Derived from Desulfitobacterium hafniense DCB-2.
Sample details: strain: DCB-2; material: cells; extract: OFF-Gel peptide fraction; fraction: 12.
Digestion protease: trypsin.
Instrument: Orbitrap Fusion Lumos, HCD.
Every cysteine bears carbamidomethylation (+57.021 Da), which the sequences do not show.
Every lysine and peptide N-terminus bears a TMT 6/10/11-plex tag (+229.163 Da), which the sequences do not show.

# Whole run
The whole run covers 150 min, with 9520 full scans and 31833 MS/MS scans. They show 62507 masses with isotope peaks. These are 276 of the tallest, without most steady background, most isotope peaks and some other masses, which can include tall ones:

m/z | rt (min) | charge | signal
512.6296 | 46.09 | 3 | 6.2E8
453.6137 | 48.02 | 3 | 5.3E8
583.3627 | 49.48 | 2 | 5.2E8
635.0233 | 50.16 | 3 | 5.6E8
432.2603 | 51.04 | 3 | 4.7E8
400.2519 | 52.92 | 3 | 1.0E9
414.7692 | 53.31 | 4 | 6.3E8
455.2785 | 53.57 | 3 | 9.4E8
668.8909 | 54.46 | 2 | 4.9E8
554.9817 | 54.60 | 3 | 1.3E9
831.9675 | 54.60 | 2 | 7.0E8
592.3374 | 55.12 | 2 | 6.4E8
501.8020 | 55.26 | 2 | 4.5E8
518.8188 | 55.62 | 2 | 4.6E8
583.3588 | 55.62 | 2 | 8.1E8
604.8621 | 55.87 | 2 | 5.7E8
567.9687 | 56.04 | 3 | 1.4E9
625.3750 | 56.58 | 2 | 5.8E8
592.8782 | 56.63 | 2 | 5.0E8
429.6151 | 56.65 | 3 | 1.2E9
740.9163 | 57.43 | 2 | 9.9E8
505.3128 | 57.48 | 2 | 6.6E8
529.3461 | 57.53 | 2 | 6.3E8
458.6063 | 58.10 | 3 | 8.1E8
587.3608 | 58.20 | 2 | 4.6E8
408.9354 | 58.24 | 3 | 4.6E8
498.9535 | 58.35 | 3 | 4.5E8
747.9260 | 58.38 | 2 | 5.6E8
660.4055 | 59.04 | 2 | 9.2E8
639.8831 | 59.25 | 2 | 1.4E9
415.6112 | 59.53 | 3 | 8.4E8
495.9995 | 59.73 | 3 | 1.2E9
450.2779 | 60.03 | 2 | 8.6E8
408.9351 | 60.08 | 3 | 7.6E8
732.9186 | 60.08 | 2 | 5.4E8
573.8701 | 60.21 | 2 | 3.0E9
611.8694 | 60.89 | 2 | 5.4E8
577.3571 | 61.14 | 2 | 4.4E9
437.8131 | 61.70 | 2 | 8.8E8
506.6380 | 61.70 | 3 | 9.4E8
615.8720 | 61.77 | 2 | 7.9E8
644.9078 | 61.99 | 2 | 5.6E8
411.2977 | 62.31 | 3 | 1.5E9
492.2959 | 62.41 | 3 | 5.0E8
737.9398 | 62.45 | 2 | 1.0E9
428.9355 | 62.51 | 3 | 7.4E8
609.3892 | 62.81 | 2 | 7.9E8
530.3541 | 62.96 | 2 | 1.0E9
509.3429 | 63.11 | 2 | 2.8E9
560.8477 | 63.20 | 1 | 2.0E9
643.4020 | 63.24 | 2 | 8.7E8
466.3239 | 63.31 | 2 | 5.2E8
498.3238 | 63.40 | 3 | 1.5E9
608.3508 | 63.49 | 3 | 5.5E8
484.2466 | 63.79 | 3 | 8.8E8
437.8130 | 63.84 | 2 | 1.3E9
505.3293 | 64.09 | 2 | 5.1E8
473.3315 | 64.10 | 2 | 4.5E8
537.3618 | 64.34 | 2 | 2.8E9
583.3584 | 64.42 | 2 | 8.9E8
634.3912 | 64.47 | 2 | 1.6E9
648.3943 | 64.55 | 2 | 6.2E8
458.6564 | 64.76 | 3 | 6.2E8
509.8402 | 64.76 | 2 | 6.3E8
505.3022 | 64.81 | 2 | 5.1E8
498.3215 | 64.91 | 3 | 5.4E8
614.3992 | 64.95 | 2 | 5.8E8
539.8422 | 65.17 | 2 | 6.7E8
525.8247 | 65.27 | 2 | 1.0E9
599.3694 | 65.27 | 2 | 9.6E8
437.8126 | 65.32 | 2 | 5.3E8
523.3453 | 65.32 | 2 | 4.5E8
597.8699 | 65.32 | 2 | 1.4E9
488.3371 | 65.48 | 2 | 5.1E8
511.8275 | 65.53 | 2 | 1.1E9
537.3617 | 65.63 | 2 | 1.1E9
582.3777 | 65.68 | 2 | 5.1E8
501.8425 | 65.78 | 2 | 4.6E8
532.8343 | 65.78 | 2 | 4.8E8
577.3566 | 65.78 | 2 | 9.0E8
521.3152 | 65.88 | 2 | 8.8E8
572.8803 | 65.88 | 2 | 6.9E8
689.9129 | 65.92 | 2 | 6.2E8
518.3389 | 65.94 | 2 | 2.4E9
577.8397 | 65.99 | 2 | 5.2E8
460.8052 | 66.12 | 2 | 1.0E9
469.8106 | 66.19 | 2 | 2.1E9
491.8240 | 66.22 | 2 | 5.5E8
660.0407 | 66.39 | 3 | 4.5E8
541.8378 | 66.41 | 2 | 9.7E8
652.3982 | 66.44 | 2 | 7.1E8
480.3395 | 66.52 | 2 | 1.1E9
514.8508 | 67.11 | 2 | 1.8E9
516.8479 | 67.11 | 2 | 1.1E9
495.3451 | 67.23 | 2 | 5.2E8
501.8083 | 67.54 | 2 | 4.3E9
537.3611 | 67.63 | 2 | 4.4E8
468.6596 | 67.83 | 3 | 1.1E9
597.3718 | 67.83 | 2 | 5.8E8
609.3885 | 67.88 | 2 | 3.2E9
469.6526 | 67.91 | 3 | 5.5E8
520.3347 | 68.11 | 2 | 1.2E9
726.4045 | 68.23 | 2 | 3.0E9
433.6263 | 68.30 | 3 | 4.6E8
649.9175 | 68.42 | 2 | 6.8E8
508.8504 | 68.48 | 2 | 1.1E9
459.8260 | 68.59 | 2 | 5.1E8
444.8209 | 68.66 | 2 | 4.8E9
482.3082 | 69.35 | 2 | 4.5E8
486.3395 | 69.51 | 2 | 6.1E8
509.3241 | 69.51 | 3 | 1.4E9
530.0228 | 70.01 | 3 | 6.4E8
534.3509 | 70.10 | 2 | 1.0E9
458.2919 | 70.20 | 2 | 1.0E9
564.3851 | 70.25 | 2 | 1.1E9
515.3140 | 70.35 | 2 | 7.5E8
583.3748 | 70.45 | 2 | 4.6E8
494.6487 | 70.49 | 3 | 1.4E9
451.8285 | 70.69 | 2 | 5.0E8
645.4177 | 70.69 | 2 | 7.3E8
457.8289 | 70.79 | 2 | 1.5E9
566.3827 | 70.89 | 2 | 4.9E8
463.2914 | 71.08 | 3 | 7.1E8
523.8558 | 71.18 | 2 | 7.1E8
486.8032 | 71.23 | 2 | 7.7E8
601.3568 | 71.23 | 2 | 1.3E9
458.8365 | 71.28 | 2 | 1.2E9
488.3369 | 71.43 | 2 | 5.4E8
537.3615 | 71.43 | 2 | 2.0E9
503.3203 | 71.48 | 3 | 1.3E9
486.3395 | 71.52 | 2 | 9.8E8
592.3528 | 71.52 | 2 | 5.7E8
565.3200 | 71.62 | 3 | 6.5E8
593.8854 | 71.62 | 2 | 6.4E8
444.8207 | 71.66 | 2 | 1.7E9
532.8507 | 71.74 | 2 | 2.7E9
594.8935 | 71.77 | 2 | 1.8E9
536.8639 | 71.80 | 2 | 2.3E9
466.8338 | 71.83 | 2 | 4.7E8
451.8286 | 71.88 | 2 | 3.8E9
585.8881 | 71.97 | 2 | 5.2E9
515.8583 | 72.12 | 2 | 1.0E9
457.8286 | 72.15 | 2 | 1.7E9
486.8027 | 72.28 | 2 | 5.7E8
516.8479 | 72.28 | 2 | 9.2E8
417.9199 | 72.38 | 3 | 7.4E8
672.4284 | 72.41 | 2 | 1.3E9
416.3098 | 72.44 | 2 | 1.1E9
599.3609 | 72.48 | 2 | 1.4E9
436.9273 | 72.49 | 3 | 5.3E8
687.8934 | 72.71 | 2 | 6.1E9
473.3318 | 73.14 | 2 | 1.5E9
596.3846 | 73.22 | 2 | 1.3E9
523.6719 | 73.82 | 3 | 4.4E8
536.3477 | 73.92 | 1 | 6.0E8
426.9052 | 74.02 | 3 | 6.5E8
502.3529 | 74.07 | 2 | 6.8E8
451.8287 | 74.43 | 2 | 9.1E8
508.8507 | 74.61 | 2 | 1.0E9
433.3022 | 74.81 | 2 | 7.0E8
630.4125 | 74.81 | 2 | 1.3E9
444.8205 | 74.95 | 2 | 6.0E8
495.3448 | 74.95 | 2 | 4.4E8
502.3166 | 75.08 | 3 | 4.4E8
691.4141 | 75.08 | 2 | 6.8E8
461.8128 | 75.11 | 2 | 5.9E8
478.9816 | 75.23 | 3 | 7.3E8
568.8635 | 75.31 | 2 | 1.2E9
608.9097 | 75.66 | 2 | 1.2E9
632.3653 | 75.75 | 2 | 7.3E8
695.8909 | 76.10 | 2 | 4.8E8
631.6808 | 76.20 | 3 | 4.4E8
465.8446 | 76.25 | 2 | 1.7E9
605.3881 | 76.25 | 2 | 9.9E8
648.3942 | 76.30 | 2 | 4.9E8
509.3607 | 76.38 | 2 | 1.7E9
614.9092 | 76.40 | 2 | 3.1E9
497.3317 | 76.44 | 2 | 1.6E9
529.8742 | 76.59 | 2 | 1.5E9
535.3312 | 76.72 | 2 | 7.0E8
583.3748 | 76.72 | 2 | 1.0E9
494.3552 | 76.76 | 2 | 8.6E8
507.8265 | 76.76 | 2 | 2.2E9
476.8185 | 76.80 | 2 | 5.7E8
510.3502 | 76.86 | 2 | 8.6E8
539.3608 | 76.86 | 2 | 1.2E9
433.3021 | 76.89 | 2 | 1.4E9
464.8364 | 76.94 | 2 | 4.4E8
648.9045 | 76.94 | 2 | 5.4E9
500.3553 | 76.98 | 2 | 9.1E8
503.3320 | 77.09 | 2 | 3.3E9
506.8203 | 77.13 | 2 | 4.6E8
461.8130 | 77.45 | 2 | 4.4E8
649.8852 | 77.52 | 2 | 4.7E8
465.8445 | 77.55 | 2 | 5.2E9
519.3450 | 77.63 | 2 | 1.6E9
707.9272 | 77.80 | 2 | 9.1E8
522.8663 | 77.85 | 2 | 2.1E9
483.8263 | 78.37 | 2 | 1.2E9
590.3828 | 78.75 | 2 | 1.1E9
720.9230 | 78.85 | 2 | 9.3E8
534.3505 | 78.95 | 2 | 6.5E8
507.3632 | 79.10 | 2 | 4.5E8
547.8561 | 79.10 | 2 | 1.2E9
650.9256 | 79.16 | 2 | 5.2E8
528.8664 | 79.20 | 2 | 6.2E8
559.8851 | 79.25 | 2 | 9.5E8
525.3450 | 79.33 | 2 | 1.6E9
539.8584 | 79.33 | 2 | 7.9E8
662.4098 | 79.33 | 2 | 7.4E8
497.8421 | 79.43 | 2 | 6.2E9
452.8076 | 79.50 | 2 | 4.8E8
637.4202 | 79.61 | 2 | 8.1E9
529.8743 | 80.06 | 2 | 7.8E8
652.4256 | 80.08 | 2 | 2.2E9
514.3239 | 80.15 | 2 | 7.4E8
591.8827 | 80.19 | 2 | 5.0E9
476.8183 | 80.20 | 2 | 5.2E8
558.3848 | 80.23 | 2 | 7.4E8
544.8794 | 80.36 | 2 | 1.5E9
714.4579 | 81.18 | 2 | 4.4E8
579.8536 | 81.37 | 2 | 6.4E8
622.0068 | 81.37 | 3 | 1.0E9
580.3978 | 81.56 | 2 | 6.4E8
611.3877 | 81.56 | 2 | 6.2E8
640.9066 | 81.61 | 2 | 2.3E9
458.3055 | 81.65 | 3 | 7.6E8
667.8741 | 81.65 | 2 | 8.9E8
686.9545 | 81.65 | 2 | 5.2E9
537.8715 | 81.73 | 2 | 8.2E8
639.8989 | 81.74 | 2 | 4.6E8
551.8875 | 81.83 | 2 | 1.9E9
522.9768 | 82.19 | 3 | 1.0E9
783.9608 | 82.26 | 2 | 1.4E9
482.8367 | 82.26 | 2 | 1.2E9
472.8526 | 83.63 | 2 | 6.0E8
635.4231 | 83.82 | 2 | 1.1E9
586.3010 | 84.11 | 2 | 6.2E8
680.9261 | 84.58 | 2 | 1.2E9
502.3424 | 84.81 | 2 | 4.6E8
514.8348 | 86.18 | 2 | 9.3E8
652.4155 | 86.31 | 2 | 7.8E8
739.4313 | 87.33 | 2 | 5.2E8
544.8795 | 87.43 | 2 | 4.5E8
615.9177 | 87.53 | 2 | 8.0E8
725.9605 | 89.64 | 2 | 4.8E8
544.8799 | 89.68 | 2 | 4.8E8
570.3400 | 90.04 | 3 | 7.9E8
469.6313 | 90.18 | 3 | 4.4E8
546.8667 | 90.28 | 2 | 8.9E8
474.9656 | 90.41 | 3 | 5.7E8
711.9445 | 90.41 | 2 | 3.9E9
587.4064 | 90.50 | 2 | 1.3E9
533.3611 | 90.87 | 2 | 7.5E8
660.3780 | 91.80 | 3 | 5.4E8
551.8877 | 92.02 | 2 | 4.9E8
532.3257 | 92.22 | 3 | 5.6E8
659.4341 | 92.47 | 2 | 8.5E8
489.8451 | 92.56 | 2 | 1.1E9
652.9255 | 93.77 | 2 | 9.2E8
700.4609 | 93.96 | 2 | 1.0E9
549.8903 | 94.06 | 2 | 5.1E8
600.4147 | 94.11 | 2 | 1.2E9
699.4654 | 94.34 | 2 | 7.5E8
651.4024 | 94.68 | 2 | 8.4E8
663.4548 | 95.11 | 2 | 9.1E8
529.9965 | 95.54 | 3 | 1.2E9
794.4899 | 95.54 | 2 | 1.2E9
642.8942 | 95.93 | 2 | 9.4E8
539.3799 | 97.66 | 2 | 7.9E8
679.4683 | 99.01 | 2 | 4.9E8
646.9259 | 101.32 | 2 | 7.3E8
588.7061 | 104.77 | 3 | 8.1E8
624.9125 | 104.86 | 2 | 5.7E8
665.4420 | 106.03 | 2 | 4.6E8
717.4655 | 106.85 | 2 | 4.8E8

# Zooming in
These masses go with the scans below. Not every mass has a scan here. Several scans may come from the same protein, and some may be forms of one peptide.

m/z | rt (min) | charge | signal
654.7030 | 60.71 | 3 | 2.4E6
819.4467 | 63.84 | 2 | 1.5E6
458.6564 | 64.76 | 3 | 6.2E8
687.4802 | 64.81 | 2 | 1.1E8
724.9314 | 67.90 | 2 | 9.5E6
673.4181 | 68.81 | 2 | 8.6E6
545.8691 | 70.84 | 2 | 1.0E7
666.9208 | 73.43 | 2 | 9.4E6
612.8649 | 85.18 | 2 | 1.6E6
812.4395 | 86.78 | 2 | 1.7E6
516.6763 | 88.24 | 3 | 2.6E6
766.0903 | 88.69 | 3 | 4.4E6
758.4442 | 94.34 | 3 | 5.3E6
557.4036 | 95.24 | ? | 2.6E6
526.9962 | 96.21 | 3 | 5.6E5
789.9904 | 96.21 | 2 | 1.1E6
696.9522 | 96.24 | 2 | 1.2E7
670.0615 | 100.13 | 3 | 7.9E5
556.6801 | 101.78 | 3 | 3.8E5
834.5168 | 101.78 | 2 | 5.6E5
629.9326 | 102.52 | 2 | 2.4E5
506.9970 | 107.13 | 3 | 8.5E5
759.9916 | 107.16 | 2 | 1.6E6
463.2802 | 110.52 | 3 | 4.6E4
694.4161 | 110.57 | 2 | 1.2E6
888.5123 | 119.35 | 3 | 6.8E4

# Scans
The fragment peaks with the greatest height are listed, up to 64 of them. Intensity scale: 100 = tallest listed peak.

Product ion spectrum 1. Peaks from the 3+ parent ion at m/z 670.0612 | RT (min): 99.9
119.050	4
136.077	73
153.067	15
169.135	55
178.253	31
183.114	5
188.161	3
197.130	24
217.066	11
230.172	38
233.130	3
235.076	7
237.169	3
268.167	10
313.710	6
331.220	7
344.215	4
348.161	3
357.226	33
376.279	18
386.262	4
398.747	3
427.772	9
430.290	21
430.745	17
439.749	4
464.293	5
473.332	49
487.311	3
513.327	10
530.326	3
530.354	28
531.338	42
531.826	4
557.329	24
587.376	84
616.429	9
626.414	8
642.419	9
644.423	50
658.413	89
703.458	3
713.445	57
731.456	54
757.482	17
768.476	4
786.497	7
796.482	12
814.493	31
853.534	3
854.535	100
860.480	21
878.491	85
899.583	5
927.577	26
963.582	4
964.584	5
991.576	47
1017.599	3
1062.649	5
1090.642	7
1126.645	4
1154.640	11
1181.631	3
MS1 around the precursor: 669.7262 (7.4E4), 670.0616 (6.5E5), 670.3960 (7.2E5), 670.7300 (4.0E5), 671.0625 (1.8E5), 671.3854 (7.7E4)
Proposed sequence: TVTLSM(ox)LYPVAGGPK [high, 99%]
Peak annotations:
y1: 376.279
y2: 473.332
y2^2: 237.169
y3: 530.354
y4: 587.376
y5: 658.413
y6: 757.482
y7: 854.535
y7^2: 427.772
y8: 1017.599
b1: 331.220
b2: 430.290
b3: 531.338
b4: 644.423
b5: 731.456
b6: 878.491
b7: 991.576
b8: 1154.640
y9-NH3^2: 557.329
b3-H2O: 513.327
b4-H2O: 626.414
b5-H2O: 713.445
b6-CH4SO: 814.493
b6-H2O: 860.480
b7-CH4SO: 927.577
b8-CH4SO: 1090.642
a4: 616.429
a5: 703.458
a7: 963.582
a8: 1126.645
int. PV-CO: 169.135
int. PV: 197.130
int. SM(ox)-H2O: 217.066
int. SM(ox): 235.076
int. PVA: 268.167
int. LSM(ox): 348.161
imm Y: 136.077
tag ion: 230.172

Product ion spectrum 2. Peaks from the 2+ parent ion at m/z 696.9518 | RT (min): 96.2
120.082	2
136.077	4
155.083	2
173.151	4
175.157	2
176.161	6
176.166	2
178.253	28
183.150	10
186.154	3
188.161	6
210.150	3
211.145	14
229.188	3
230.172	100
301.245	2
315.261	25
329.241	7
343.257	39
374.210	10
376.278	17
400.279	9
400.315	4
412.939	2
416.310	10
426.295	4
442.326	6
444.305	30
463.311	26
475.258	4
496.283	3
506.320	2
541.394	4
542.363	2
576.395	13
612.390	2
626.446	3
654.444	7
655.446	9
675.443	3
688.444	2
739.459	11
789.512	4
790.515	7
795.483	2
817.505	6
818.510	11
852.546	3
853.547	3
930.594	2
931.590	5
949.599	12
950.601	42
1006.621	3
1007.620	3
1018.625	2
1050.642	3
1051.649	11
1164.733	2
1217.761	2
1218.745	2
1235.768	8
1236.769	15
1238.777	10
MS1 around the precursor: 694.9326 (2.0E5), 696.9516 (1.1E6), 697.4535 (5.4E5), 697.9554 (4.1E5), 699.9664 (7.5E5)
Proposed sequence: LTPLYISK [high, 99%]
Peak annotations:
y1: 376.278
y2: 463.311
y3: 576.395
y4: 739.459
y5: 852.546
y6: 949.599
y7: 1050.642
b1: 343.257
b2: 444.305
b4: 654.444
b5: 817.505
b6: 930.594
y6-H2O: 931.590
b2-H2O: 426.295
a1: 315.261
a2: 416.310
a4: 626.446
a5: 789.512
parent-NH3^2: 688.444
int. PLY: 374.210
int. TPLY: 475.258
imm Y: 136.077
tag ion: 230.172
y5 13C: 853.547

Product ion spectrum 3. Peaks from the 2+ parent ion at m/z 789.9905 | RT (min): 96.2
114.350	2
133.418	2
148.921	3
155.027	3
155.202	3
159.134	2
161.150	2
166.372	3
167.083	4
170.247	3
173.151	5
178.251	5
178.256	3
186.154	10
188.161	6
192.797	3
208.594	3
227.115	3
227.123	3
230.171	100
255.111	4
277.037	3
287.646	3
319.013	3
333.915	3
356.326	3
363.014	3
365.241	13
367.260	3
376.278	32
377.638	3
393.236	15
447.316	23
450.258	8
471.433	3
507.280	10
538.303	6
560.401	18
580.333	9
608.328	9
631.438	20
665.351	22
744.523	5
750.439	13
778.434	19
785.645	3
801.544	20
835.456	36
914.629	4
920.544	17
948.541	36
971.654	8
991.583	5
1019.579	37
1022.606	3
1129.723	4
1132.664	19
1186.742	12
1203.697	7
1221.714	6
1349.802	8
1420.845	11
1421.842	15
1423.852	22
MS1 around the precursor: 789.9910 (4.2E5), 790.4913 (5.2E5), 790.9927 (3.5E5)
Proposed sequence: YGGTGLGLALAK [high, 99%]
Peak annotations:
y1: 376.278
y2: 447.316
y3: 560.401
y4: 631.438
y5: 744.523
y6: 801.544
y7: 914.629
y8: 971.654
y10: 1129.723
y11: 1186.742
b1: 393.236
b2: 450.258
b3: 507.280
b4: 608.328
b5: 665.351
b6: 778.434
b7: 835.456
b8: 948.541
b9: 1019.579
b10: 1132.664
b11: 1203.697
a1: 365.241
a4: 580.333
a6: 750.439
a8: 920.544
a9: 991.583
tag ion: 230.171

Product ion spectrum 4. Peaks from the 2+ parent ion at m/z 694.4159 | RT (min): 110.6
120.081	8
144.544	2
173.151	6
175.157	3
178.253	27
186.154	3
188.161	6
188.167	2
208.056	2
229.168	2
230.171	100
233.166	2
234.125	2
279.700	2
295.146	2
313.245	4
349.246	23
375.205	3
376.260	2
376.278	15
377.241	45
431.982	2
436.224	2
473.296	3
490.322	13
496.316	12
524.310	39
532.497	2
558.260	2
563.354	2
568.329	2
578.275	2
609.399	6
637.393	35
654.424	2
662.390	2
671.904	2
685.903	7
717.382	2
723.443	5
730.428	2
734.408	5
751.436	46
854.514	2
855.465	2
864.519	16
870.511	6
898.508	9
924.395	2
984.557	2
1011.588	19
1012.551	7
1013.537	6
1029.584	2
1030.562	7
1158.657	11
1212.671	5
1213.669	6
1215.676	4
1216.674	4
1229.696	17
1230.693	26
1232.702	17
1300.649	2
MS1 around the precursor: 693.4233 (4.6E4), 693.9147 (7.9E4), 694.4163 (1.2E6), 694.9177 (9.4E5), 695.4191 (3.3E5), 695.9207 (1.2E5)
Proposed sequence: FFLNFNK [high, 99%]
Peak annotations:
y1: 376.278
y2: 490.322
y5: 864.519
y6: 1011.588
b1: 377.241
b2: 524.310
b3: 637.393
b4: 751.436
b5: 898.508
b6: 1012.551
y2-NH3: 473.296
b4-NH3: 734.408
a1: 349.246
a2: 496.316
a3: 609.399
a4: 723.443
a5: 870.511
a6: 984.557
parent-NH3^2: 685.903
int. FLN: 375.205
imm F: 120.081
tag ion: 230.171

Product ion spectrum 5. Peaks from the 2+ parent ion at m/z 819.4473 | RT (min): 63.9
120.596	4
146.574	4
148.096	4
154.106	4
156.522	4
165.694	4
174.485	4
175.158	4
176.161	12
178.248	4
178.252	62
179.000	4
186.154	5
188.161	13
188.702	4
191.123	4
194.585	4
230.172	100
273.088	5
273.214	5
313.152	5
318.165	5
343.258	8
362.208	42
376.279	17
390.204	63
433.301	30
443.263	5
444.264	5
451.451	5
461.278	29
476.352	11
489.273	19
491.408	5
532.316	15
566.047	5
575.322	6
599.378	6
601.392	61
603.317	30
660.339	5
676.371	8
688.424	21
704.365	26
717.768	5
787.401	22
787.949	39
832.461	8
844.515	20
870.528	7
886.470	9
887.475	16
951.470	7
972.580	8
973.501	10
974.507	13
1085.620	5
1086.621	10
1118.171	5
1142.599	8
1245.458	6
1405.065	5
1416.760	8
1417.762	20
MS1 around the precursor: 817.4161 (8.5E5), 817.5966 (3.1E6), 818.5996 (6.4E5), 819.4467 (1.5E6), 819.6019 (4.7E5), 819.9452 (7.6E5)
Proposed sequence: CVNTM(ox)VSPAGK [high, 99%]
Peak annotations:
y1: 376.279
y2: 433.301
y4: 601.392
y5: 688.424
b1: 390.204
b2: 489.273
b3: 603.317
b4: 704.365
y7-CH4SO: 870.528
y9-CH4SO: 1085.620
b5-CH4SO: 787.401
b6-CH4SO: 886.470
b7-CH4SO: 973.501
a1: 362.208
a2: 461.278
a4: 676.371
int. SPAG: 313.152
tag ion: 230.172

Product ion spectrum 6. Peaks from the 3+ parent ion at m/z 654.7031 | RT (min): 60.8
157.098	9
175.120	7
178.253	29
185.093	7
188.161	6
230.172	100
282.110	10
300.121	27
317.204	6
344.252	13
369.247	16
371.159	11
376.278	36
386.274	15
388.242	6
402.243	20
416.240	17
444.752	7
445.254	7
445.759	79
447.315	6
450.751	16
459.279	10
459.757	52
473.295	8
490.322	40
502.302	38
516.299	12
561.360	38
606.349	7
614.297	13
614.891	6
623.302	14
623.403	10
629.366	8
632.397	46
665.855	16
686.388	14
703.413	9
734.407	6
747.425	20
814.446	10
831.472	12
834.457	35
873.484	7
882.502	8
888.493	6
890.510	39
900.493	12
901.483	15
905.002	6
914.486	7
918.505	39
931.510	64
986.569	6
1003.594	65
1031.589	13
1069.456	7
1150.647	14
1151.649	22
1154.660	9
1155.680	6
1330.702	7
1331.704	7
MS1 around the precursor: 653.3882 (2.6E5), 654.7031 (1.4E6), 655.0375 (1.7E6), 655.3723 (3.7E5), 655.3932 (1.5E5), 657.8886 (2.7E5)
Proposed sequence: RPYGQSIPSDAANK [high, 99%]
Peak annotations:
y1: 376.278
y2: 490.322
y3: 561.360
y4: 632.397
y5: 747.425
y6: 834.457
y7: 931.510
b1: 386.274
b4: 703.413
b5: 831.472
b5^2: 416.240
b6: 918.505
b6^2: 459.757
b7: 1031.589
b7^2: 516.299
b10: 1330.702
b10^2: 665.855
y2-NH3: 473.295
y7-NH3: 914.486
b3-NH3: 629.366
b4-NH3: 686.388
b5-NH3: 814.446
b6-H2O: 900.493
b6-NH3: 901.483
b6-H2O^2: 450.751
a6: 890.510
a7: 1003.594
int. PS-CO: 157.098
int. PS: 185.093
int. PSD-H2O: 282.110
int. PSD: 300.121
int. PSDA: 371.159
tag ion: 230.172
b10 13C: 1331.704

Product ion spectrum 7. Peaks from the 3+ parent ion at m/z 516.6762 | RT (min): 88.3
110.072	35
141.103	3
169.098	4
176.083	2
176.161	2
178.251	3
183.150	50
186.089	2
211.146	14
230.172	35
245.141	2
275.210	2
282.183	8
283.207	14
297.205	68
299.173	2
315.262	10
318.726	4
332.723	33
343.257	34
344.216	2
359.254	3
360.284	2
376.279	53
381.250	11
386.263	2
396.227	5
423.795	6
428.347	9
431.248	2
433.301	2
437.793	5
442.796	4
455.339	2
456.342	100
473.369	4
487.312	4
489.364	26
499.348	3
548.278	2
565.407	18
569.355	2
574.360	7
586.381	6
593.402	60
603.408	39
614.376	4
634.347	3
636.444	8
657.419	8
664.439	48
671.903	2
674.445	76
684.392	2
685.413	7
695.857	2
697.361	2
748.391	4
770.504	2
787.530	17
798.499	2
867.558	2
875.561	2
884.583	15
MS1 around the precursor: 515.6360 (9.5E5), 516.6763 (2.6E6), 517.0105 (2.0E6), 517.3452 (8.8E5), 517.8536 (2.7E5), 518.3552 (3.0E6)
Proposed sequence: LLHAPIANLK [high, 99%]
Peak annotations:
y1: 376.279
y2: 489.364
y3: 603.408
y4: 674.445
y5: 787.530
y6: 884.583
y6^2: 442.796
b1: 343.257
b2: 456.342
b3: 593.402
b3^2: 297.205
b4: 664.439
b4^2: 332.723
b5^2: 381.250
b6^2: 437.793
y1-NH3: 359.254
y3-NH3: 586.381
y4-NH3: 657.419
y5-NH3: 770.504
y6-NH3: 867.558
a1: 315.262
a2: 428.347
a3: 565.407
a4: 636.444
int. AP-CO: 141.103
int. AP: 169.098
int. PI-CO: 183.150
int. AN: 186.089
int. PI: 211.146
int. API: 282.183
int. IAN: 299.173
int. PIAN: 396.227
imm H: 110.072
tag ion: 230.172

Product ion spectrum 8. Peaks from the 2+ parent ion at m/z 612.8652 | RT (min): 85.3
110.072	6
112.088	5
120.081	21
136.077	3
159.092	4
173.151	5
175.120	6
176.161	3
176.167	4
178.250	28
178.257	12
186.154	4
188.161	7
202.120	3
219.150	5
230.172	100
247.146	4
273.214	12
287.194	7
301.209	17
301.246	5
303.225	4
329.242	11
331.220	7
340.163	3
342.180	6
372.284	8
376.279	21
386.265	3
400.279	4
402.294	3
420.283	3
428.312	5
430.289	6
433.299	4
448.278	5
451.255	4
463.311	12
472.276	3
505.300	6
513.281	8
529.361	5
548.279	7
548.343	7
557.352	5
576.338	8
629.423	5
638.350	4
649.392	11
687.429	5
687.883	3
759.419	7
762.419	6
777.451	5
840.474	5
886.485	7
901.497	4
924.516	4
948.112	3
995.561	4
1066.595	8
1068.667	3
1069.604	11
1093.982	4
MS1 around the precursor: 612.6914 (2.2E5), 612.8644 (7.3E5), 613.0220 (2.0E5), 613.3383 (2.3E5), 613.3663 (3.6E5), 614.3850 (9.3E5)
Proposed sequence: AFGAWSK [high, 99%]
Peak annotations:
y1: 376.279
y2: 463.311
y3: 649.392
y5: 777.451
y6: 924.516
b1: 301.209
b2: 448.278
b3: 505.300
b4: 576.338
b5: 762.419
a1: 273.214
a2: 420.283
a4: 548.343
imm F: 120.081
imm W: 159.092
tag ion: 230.172

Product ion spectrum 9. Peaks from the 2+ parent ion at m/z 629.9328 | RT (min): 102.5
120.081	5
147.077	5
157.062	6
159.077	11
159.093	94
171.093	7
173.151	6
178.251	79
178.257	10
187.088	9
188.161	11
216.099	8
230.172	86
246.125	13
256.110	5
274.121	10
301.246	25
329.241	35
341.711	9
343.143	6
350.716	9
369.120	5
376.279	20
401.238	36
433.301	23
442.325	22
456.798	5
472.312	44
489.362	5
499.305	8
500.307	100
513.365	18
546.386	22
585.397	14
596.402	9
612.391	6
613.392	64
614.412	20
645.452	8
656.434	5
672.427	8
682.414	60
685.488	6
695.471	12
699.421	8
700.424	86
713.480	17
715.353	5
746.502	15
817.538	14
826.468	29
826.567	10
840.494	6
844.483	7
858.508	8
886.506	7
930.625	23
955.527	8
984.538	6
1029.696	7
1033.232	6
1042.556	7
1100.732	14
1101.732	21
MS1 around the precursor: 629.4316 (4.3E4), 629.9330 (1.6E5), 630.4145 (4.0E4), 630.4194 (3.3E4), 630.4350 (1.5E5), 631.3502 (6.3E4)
Proposed sequence: VLATVLGK [high, 99%]
Peak annotations:
y1: 376.279
y2: 433.301
y3: 546.386
y4: 645.452
y5: 746.502
y6: 817.538
y7: 930.625
b1: 329.241
b2: 442.325
b3: 513.365
b4: 614.412
b5: 713.480
b6: 826.567
b4-H2O: 596.402
b5-H2O: 695.471
a1: 301.246
a5: 685.488
tag ion: 230.172

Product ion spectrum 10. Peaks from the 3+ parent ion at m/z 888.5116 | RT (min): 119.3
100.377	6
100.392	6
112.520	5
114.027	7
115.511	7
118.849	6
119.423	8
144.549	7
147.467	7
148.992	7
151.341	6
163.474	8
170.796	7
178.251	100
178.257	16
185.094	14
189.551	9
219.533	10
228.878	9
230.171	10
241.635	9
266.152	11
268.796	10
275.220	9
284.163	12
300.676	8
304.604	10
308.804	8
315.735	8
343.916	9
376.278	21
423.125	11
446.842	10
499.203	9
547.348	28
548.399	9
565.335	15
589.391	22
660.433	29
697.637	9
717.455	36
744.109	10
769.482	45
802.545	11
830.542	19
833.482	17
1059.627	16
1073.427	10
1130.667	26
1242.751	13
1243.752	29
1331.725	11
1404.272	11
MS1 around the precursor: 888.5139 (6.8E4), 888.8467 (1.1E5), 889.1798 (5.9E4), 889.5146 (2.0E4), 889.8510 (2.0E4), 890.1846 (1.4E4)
Proposed sequence: FGIIGLNNALPSVAYAPM(ox)GGVK [fairly high, 90%]
Peak annotations:
y1: 376.278
y4: 589.391
y6: 833.482
b3: 547.348
b4: 660.433
b5: 717.455
b6: 830.542
b10: 1242.751
y6-CH4SO: 769.482
a6: 802.545
int. PSV-H2O: 266.152
int. PSV: 284.163
tag ion: 230.171

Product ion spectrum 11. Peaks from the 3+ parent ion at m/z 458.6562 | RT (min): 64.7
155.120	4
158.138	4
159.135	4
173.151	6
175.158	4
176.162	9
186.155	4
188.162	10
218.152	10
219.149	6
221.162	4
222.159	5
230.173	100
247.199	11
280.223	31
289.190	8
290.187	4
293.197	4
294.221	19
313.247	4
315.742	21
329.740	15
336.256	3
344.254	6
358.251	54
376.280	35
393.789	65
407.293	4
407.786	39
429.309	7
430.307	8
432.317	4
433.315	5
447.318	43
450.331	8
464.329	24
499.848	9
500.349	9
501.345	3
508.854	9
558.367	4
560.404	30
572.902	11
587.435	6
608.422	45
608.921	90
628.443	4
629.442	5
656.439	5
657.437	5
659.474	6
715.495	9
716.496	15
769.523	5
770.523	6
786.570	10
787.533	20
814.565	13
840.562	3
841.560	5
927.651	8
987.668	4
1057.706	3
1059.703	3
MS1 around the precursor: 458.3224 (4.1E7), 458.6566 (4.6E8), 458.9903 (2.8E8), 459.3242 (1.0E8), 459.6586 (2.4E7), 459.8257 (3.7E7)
Proposed sequence: KAGVLAK [high, 99%]
Peak annotations:
y1: 376.280
y2: 447.318
y3: 560.404
y4: 659.474
y5: 716.496
y6: 787.533
b1: 587.435
b1^2: 294.221
b2^2: 329.740
b3: 715.495
b3^2: 358.251
b4: 814.565
b4^2: 407.786
b5: 927.651
b5^2: 464.329
b6^2: 499.848
y2-H2O: 429.309
a4: 786.570
tag ion: 230.173
b6^2 13C: 500.349

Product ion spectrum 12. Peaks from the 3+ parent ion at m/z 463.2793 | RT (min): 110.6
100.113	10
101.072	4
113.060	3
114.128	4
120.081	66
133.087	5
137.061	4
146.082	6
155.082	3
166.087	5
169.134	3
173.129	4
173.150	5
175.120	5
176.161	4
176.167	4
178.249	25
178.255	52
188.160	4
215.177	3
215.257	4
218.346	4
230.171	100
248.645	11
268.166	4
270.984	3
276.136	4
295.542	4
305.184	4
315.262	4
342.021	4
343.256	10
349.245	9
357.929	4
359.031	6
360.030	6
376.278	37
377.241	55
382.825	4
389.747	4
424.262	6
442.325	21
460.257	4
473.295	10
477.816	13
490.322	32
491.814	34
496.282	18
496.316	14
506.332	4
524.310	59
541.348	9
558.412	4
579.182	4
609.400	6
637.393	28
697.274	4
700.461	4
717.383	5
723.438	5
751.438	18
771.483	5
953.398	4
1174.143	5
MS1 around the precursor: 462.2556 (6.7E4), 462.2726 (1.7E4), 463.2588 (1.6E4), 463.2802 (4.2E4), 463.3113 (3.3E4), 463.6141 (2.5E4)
The same neutral mass as scan 4, at another charge and at about the same time. Recurring here: scan 4's b1, b2, b3, b4, y1 and y2.
Proposed sequence: FFLNFNK [high, 98%]
Peak annotations:
y1: 376.278
y2: 490.322
b1: 377.241
b2: 524.310
b3: 637.393
b4: 751.438
y2-NH3: 473.295
a1: 349.245
a2: 496.316
a3: 609.400
a4: 723.438
imm F: 120.081
tag ion: 230.171

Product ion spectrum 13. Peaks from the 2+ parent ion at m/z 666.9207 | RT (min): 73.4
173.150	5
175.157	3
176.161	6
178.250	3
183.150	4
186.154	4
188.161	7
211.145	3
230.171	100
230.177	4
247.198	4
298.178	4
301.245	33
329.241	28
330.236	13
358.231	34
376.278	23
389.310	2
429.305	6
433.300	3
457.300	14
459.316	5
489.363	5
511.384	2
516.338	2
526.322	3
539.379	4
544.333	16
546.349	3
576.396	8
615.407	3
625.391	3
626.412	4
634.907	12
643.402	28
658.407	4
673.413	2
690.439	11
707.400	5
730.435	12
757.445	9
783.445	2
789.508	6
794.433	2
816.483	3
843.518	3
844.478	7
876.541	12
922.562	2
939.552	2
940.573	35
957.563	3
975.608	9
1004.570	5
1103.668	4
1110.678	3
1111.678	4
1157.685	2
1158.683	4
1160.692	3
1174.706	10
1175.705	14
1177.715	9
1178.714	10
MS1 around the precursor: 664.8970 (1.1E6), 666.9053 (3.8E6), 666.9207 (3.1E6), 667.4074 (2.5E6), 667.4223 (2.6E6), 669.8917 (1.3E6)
Proposed sequence: QVSVNSLK [high, 99%]
Peak annotations:
y1: 376.278
y2: 489.363
y3: 576.396
y4: 690.439
y5: 789.508
y6: 876.541
y7: 975.608
b1: 358.231
b2: 457.300
b3: 544.333
b4: 643.402
b5: 757.445
b6: 844.478
b7: 957.563
y4-NH3: 673.413
b3-H2O: 526.322
b4-H2O: 625.391
b7-H2O: 939.552
a1: 330.236
a2: 429.305
a3: 516.338
a4: 615.407
a6: 816.483
parent-NH3^2: 658.407
tag ion: 230.171

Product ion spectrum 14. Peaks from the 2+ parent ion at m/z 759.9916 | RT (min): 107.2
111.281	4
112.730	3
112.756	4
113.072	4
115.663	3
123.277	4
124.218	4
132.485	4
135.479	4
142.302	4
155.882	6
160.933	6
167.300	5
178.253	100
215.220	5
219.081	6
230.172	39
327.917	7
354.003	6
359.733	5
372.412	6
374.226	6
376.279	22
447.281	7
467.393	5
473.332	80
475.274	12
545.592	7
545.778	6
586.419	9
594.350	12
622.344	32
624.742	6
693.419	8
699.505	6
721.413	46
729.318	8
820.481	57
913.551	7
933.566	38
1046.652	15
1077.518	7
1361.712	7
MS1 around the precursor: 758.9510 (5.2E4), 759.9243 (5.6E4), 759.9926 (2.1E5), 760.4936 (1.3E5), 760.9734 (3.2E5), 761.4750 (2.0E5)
Proposed sequence: GSTFVVLLPK [high, 99%]
Peak annotations:
y1: 376.279
y2: 473.332
y3: 586.419
y4: 699.505
b2: 374.226
b3: 475.274
b4: 622.344
b5: 721.413
b6: 820.481
b7: 933.566
b8: 1046.652
a3: 447.281
a4: 594.350
a5: 693.419
tag ion: 230.172

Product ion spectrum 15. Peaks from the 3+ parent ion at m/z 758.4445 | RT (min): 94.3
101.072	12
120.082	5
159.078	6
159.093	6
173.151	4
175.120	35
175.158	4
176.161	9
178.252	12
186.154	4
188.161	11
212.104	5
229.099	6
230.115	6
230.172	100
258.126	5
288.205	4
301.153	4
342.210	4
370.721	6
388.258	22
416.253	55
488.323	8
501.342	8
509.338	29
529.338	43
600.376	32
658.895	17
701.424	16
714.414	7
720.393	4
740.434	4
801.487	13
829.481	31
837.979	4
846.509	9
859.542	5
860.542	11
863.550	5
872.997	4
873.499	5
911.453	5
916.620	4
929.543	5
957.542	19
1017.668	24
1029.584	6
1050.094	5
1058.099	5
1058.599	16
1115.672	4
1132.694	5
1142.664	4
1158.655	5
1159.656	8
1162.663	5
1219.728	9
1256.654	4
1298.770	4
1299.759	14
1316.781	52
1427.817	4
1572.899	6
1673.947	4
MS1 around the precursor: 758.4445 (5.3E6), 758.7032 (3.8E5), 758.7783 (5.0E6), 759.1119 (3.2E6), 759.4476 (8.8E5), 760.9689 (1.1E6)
Proposed sequence: WLATGAQPSDTAKSLLR [high, 99%]
Peak annotations:
y1: 175.120
y2: 288.205
y4: 488.323
y6: 916.620
y7: 1017.668
y7^2: 509.338
y8: 1132.694
y9: 1219.728
y10: 1316.781
y10^2: 658.895
y13: 1572.899
y14: 1673.947
y15^2: 872.997
y16^2: 929.543
b1: 416.253
b2: 529.338
b3: 600.376
b4: 701.424
b6: 829.481
b7: 957.542
b10: 1256.654
y8-NH3: 1115.672
y10-H2O: 1298.770
y10-NH3: 1299.759
y11-NH3: 1427.817
y11-NH3^2: 714.414
b5-H2O: 740.434
a1: 388.258
a2: 501.342
a6: 801.487
int. TG: 159.078
int. ATG-H2O: 212.104
int. ATG: 230.115
int. ATGA: 301.153
imm Q: 101.072
imm W: 159.093
tag ion: 230.172
y15^2 13C: 873.499

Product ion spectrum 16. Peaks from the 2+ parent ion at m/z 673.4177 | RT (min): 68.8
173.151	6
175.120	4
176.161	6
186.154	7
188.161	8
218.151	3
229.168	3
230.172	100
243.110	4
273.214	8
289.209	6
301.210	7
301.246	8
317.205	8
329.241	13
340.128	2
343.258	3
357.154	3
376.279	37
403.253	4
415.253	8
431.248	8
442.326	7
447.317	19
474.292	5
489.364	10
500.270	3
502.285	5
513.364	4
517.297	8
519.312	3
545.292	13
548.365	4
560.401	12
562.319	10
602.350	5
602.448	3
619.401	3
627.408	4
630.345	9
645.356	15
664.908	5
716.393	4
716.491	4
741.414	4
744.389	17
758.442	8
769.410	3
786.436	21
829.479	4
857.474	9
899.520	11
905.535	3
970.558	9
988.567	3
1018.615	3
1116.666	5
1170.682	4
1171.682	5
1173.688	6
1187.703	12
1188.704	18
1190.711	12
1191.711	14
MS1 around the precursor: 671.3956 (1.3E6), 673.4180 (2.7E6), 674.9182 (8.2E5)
Proposed sequence: ANSQNLLK [high, 99%]
Peak annotations:
y1: 376.279
y2: 489.364
y3: 602.448
y4: 716.491
b1: 301.210
b2: 415.253
b3: 502.285
b4: 630.345
b5: 744.389
b6: 857.474
b7: 970.558
a1: 273.214
a3: 474.292
a4: 602.350
a5: 716.393
a6: 829.479
parent-NH3^2: 664.908
tag ion: 230.172

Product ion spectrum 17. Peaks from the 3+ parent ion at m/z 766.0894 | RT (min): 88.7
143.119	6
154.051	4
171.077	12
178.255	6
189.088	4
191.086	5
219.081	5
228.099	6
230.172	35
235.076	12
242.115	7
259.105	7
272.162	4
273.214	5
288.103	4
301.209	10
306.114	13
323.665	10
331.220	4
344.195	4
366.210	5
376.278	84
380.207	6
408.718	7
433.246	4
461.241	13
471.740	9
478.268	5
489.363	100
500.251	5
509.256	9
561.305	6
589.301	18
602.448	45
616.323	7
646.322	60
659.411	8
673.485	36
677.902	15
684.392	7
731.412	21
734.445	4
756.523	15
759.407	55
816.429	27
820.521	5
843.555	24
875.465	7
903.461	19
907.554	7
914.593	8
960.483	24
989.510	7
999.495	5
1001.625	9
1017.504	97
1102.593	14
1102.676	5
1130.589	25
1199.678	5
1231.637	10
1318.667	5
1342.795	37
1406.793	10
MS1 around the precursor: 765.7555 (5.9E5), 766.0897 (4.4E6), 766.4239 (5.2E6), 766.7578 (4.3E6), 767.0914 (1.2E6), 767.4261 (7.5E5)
Proposed sequence: ACQGIGSGGITSASM(ox)AIIK [high, 99%]
Peak annotations:
y1: 376.278
y2: 489.363
y3: 602.448
y4: 673.485
y5: 820.521
y6: 907.554
b1: 301.209
b2: 461.241
b3: 589.301
b4: 646.322
b5: 759.407
b6: 816.429
b7: 903.461
b8: 960.483
b9: 1017.504
b10: 1130.589
b11: 1231.637
b12: 1318.667
y5-CH4SO: 756.523
y6-CH4SO: 843.555
y7-CH4SO: 914.593
y8-CH4SO: 1001.625
y9-CH4SO: 1102.676
b9-H2O: 999.495
a1: 273.214
a2: 433.246
a3: 561.305
a5: 731.412
a7: 875.465
a9: 989.510
a10: 1102.593
int. TS-H2O: 171.077
int. TS: 189.088
int. M(ox)A-CO: 191.086
int. M(ox)A: 219.081
int. SM(ox): 235.076
int. GSGG: 259.105
int. GIT: 272.162
int. ASM(ox)-H2O: 288.103
int. ASM(ox): 306.114
tag ion: 230.172

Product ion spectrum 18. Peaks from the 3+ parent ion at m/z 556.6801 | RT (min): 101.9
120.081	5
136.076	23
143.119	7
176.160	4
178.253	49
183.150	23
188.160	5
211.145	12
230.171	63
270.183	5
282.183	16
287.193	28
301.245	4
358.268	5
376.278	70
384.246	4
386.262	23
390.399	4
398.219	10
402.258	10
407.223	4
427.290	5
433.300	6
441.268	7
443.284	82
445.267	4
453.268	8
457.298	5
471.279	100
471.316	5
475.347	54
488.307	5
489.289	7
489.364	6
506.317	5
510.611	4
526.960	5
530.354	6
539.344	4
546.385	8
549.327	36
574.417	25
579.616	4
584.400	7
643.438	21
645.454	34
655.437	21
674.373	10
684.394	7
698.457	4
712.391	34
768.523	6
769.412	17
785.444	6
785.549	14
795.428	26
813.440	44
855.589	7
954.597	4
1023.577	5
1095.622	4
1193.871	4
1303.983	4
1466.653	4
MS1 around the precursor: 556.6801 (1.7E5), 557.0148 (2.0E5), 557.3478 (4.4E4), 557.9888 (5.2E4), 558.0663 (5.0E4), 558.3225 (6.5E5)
Proposed sequence: GVYYTPLAVVK [high, 99%]
Peak annotations:
y1: 376.278
y2: 475.347
y3: 574.417
y4: 645.454
y6: 855.589
b1: 287.193
b2: 386.262
b3: 549.327
b4: 712.391
b5: 813.440
b7: 1023.577
b5-H2O: 795.428
a2: 358.268
a4: 684.394
a5: 785.444
int. AVV: 270.183
int. PLA: 282.183
imm Y: 136.076
tag ion: 230.171

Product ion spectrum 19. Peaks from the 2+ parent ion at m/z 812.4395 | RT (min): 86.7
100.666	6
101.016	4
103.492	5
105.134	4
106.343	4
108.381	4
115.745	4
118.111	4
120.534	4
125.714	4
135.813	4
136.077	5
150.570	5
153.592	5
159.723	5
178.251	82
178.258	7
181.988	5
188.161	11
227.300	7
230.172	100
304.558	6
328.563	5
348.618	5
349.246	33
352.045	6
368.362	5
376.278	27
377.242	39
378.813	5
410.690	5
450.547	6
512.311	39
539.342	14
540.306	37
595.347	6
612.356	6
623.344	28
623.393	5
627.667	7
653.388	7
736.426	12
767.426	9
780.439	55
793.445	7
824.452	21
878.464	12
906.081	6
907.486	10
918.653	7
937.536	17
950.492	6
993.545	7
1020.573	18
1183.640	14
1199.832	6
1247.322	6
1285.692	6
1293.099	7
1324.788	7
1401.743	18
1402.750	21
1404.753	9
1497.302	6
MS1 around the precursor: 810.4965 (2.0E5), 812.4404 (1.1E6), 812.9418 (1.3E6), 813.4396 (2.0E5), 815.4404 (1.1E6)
Proposed sequence: FYM(ox)LGNNYK [high, 99%]
Peak annotations:
y1: 376.278
y2: 539.342
y3: 653.388
y4: 767.426
y5: 824.452
y6: 937.536
b1: 377.242
b2: 540.306
y7-CH4SO: 1020.573
y8-CH4SO: 1183.640
b3-CH4SO: 623.344
b4-CH4SO: 736.426
b5-CH4SO: 793.445
a1: 349.246
a2: 512.311
parent-CH4SO^2: 780.439
imm Y: 136.077
tag ion: 230.172

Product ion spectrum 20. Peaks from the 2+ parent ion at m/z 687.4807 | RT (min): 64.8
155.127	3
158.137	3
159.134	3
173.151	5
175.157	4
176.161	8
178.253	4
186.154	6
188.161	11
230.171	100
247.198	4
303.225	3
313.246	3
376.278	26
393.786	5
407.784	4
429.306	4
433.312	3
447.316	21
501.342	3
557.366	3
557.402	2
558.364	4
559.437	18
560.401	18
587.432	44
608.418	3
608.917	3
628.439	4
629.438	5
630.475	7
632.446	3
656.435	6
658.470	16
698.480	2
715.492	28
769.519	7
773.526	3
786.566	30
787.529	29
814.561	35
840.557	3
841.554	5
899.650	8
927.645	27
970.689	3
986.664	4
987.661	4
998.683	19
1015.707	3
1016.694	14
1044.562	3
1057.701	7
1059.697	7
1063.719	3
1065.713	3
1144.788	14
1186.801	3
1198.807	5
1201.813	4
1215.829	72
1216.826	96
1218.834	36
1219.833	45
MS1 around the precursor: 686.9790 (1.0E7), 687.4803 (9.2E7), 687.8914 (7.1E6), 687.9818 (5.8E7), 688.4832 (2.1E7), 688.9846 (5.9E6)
Same neutral mass as scan 11, in a different charge state and at about the same time. Shared peaks include scan 11's b3, b4, b4^2, b5, y1, y2, y3 and y6.
Proposed sequence: KAGVLAK [high, 99%]
Peak annotations:
y1: 376.278
y2: 447.316
y3: 560.401
y6: 787.529
b1: 587.432
b2: 658.470
b3: 715.492
b4: 814.561
b4^2: 407.784
b5: 927.645
b6: 998.683
y2-H2O: 429.306
a1: 559.437
a2: 630.475
a4: 786.566
a5: 899.650
a6: 970.689
tag ion: 230.171

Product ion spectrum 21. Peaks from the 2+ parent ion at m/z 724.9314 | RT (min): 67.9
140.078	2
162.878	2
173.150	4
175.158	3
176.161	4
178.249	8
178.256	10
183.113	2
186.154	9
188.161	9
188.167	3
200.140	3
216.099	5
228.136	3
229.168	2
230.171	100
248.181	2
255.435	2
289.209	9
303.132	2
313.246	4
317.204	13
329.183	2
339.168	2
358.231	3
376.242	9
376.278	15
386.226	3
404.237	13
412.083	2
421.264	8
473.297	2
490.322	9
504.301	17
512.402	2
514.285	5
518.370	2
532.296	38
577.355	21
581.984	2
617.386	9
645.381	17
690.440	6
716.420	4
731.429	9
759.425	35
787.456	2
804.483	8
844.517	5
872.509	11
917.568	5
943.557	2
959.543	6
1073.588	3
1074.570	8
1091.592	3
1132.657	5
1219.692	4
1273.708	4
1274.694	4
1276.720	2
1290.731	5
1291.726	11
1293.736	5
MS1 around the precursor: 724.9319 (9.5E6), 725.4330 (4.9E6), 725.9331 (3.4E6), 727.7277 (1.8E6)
Proposed sequence: SSQLNLSNK [high, 99%]
Peak annotations:
y1: 376.278
y2: 490.322
y3: 577.355
y4: 690.440
y5: 804.483
y6: 917.568
y8: 1132.657
b1: 317.204
b2: 404.237
b3: 532.296
b4: 645.381
b5: 759.425
b6: 872.509
b7: 959.543
b8: 1073.588
y2-NH3: 473.297
y5-NH3: 787.456
b2-H2O: 386.226
b3-H2O: 514.285
a1: 289.209
a2: 376.242
a3: 504.301
a4: 617.386
a5: 731.429
a6: 844.517
parent-NH3^2: 716.420
int. LN-CO: 200.140
int. SQ: 216.099
int. LN: 228.136
int. SQL: 329.183
tag ion: 230.171

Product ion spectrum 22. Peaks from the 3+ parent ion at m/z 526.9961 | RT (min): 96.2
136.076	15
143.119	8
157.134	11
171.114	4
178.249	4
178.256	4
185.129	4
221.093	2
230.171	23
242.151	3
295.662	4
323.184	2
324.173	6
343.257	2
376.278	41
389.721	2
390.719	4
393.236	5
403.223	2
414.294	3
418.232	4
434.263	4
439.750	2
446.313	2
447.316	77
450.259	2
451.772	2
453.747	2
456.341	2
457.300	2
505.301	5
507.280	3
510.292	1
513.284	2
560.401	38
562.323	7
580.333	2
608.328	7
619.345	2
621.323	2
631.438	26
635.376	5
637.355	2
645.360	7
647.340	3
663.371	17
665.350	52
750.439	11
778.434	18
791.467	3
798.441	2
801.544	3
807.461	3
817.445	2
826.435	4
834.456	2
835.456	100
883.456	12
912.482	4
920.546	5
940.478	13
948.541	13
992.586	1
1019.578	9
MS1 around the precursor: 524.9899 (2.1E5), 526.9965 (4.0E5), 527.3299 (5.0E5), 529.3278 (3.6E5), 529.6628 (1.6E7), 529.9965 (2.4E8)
Same neutral mass as scan 3, in a different charge state and at about the same time. Shared peaks include scan 3's b7, b8, b9, y1, y2, y3, y4 and y6.
Proposed sequence: YGGTGLGLALAK [high, 99%]
Peak annotations:
y1: 376.278
y2: 447.316
y3: 560.401
y4: 631.438
y6: 801.544
b1: 393.236
b2: 450.259
b3: 507.280
b4: 608.328
b5: 665.350
b6: 778.434
b7: 835.456
b8: 948.541
b9: 1019.578
b5-H2O: 647.340
b7-H2O: 817.445
a4: 580.333
a5: 637.355
a6: 750.439
a7: 807.461
a8: 920.546
int. GL-CO: 143.119
int. LA-CO: 157.134
int. GL: 171.114
int. LA: 185.129
int. GLA: 242.151
imm Y: 136.076
tag ion: 230.171

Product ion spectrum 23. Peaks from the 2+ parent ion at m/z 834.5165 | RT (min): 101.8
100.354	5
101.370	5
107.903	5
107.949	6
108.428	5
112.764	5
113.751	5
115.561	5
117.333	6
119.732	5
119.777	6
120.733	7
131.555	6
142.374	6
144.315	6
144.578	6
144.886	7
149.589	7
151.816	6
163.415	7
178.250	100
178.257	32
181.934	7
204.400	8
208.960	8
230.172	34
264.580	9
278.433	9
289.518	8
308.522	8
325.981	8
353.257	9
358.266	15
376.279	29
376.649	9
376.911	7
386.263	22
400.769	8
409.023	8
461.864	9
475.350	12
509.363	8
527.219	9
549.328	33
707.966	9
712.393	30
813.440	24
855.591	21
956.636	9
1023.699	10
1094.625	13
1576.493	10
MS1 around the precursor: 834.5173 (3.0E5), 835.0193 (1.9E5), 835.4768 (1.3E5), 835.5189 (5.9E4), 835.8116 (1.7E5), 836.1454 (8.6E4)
Same neutral mass as scan 18, at another charge and at about the same time. Recurring here: that scan's b2, b3, b4, b5, y1, y2 and y6.
Proposed sequence: GVYYTPLAVVK [high, 99%]
Peak annotations:
y1: 376.279
y2: 475.350
y6: 855.591
y7: 956.636
b2: 386.263
b3: 549.328
b4: 712.393
b5: 813.440
b8: 1094.625
a2: 358.266
tag ion: 230.172

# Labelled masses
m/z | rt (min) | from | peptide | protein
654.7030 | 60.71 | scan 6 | RPYGQSIPSDAANK | Aldehyde Dehydrogenase (B8FW48)
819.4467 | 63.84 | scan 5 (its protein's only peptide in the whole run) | CVNTM(ox)VSPAGK | FAD-dependent pyridine nucleotide-disulphide oxidoreductase (B8FWR9) (rests on one peptide)
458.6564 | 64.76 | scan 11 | KAGVLAK | rpsP
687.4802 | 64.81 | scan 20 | KAGVLAK | rpsP
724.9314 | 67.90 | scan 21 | SSQLNLSNK | hemA
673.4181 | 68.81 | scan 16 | ANSQNLLK | Circadian input-output histidine kinase CikA (B8G222)
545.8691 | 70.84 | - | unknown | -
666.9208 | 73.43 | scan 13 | QVSVNSLK | Metal dependent phosphohydrolase (B8G020)
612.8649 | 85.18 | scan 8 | AFGAWSK | Aldehyde Dehydrogenase (B8FW48)
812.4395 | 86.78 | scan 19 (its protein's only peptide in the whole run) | FYM(ox)LGNNYK | cas2 (rests on one peptide)
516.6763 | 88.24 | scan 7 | LLHAPIANLK | hemA
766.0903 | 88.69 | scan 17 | ACQGIGSGGITSASM(ox)AIIK | Bcr/CflA family efflux transporter (B8FSV1)
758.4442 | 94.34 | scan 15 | WLATGAQPSDTAKSLLR | rpsP
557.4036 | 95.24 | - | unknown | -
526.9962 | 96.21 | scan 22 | YGGTGLGLALAK | Circadian input-output histidine kinase CikA (B8G222)
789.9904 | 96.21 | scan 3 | YGGTGLGLALAK | Circadian input-output histidine kinase CikA (B8G222)
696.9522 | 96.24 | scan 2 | LTPLYISK | Metal dependent phosphohydrolase (B8G020)
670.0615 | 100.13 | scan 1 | TVTLSM(ox)LYPVAGGPK | Glutamate synthase (Ferredoxin) (B8FYC2)
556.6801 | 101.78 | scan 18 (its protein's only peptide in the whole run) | GVYYTPLAVVK | site-specific DNA-methyltransferase (adenine-specific) (B8FVD4) (rests on one peptide)
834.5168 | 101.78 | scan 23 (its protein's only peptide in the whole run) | GVYYTPLAVVK | site-specific DNA-methyltransferase (adenine-specific) (B8FVD4) (rests on one peptide)
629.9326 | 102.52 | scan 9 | VLATVLGK | Metal dependent phosphohydrolase (B8G020)
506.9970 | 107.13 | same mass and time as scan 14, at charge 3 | GSTFVVLLPK | Circadian input-output histidine kinase CikA (B8G222)
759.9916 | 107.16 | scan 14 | GSTFVVLLPK | Circadian input-output histidine kinase CikA (B8G222)
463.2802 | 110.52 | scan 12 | FFLNFNK | Bcr/CflA family efflux transporter (B8FSV1)
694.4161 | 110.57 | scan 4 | FFLNFNK | Bcr/CflA family efflux transporter (B8FSV1)
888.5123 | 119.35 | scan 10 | FGIIGLNNALPSVAYAPM(ox)GGVK | Aldehyde Dehydrogenase (B8FW48)

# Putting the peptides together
- Scans 2, 9 and 13: 3 peptides of Metal dependent phosphohydrolase (Dhaf_3058, B8G020). These scans cover residues 3-10, 34-41 and 136-143 of its 352 residues.
- Scans 3, 14, 16 and 22: 3 peptides of Circadian input-output histidine kinase CikA (Dhaf_1284, B8G222). These scans cover residues 368-375, 508-519 and 538-547 of its 560 residues.
- Scans 4, 12 and 17: 2 peptides of Bcr/CflA family efflux transporter (Dhaf_2281, B8FSV1). These scans cover residues 117-135 and 282-288 of its 412 residues.
- Scans 6, 8 and 10: 3 peptides of Aldehyde Dehydrogenase (Dhaf_2634, B8FW48). These scans cover residues 56-62, 121-134 and 432-453 of its 479 residues.
- Scans 7 and 21: 2 peptides of Glutamyl-tRNA reductase (hemA, B8G2M3). These scans cover residues 128-136 and 389-398 of its 443 residues.
- Scans 11, 15 and 20: 2 peptides of Small ribosomal subunit protein bS16 (rpsP, B8FRL6). These scans cover residues 59-82 of its 88 residues.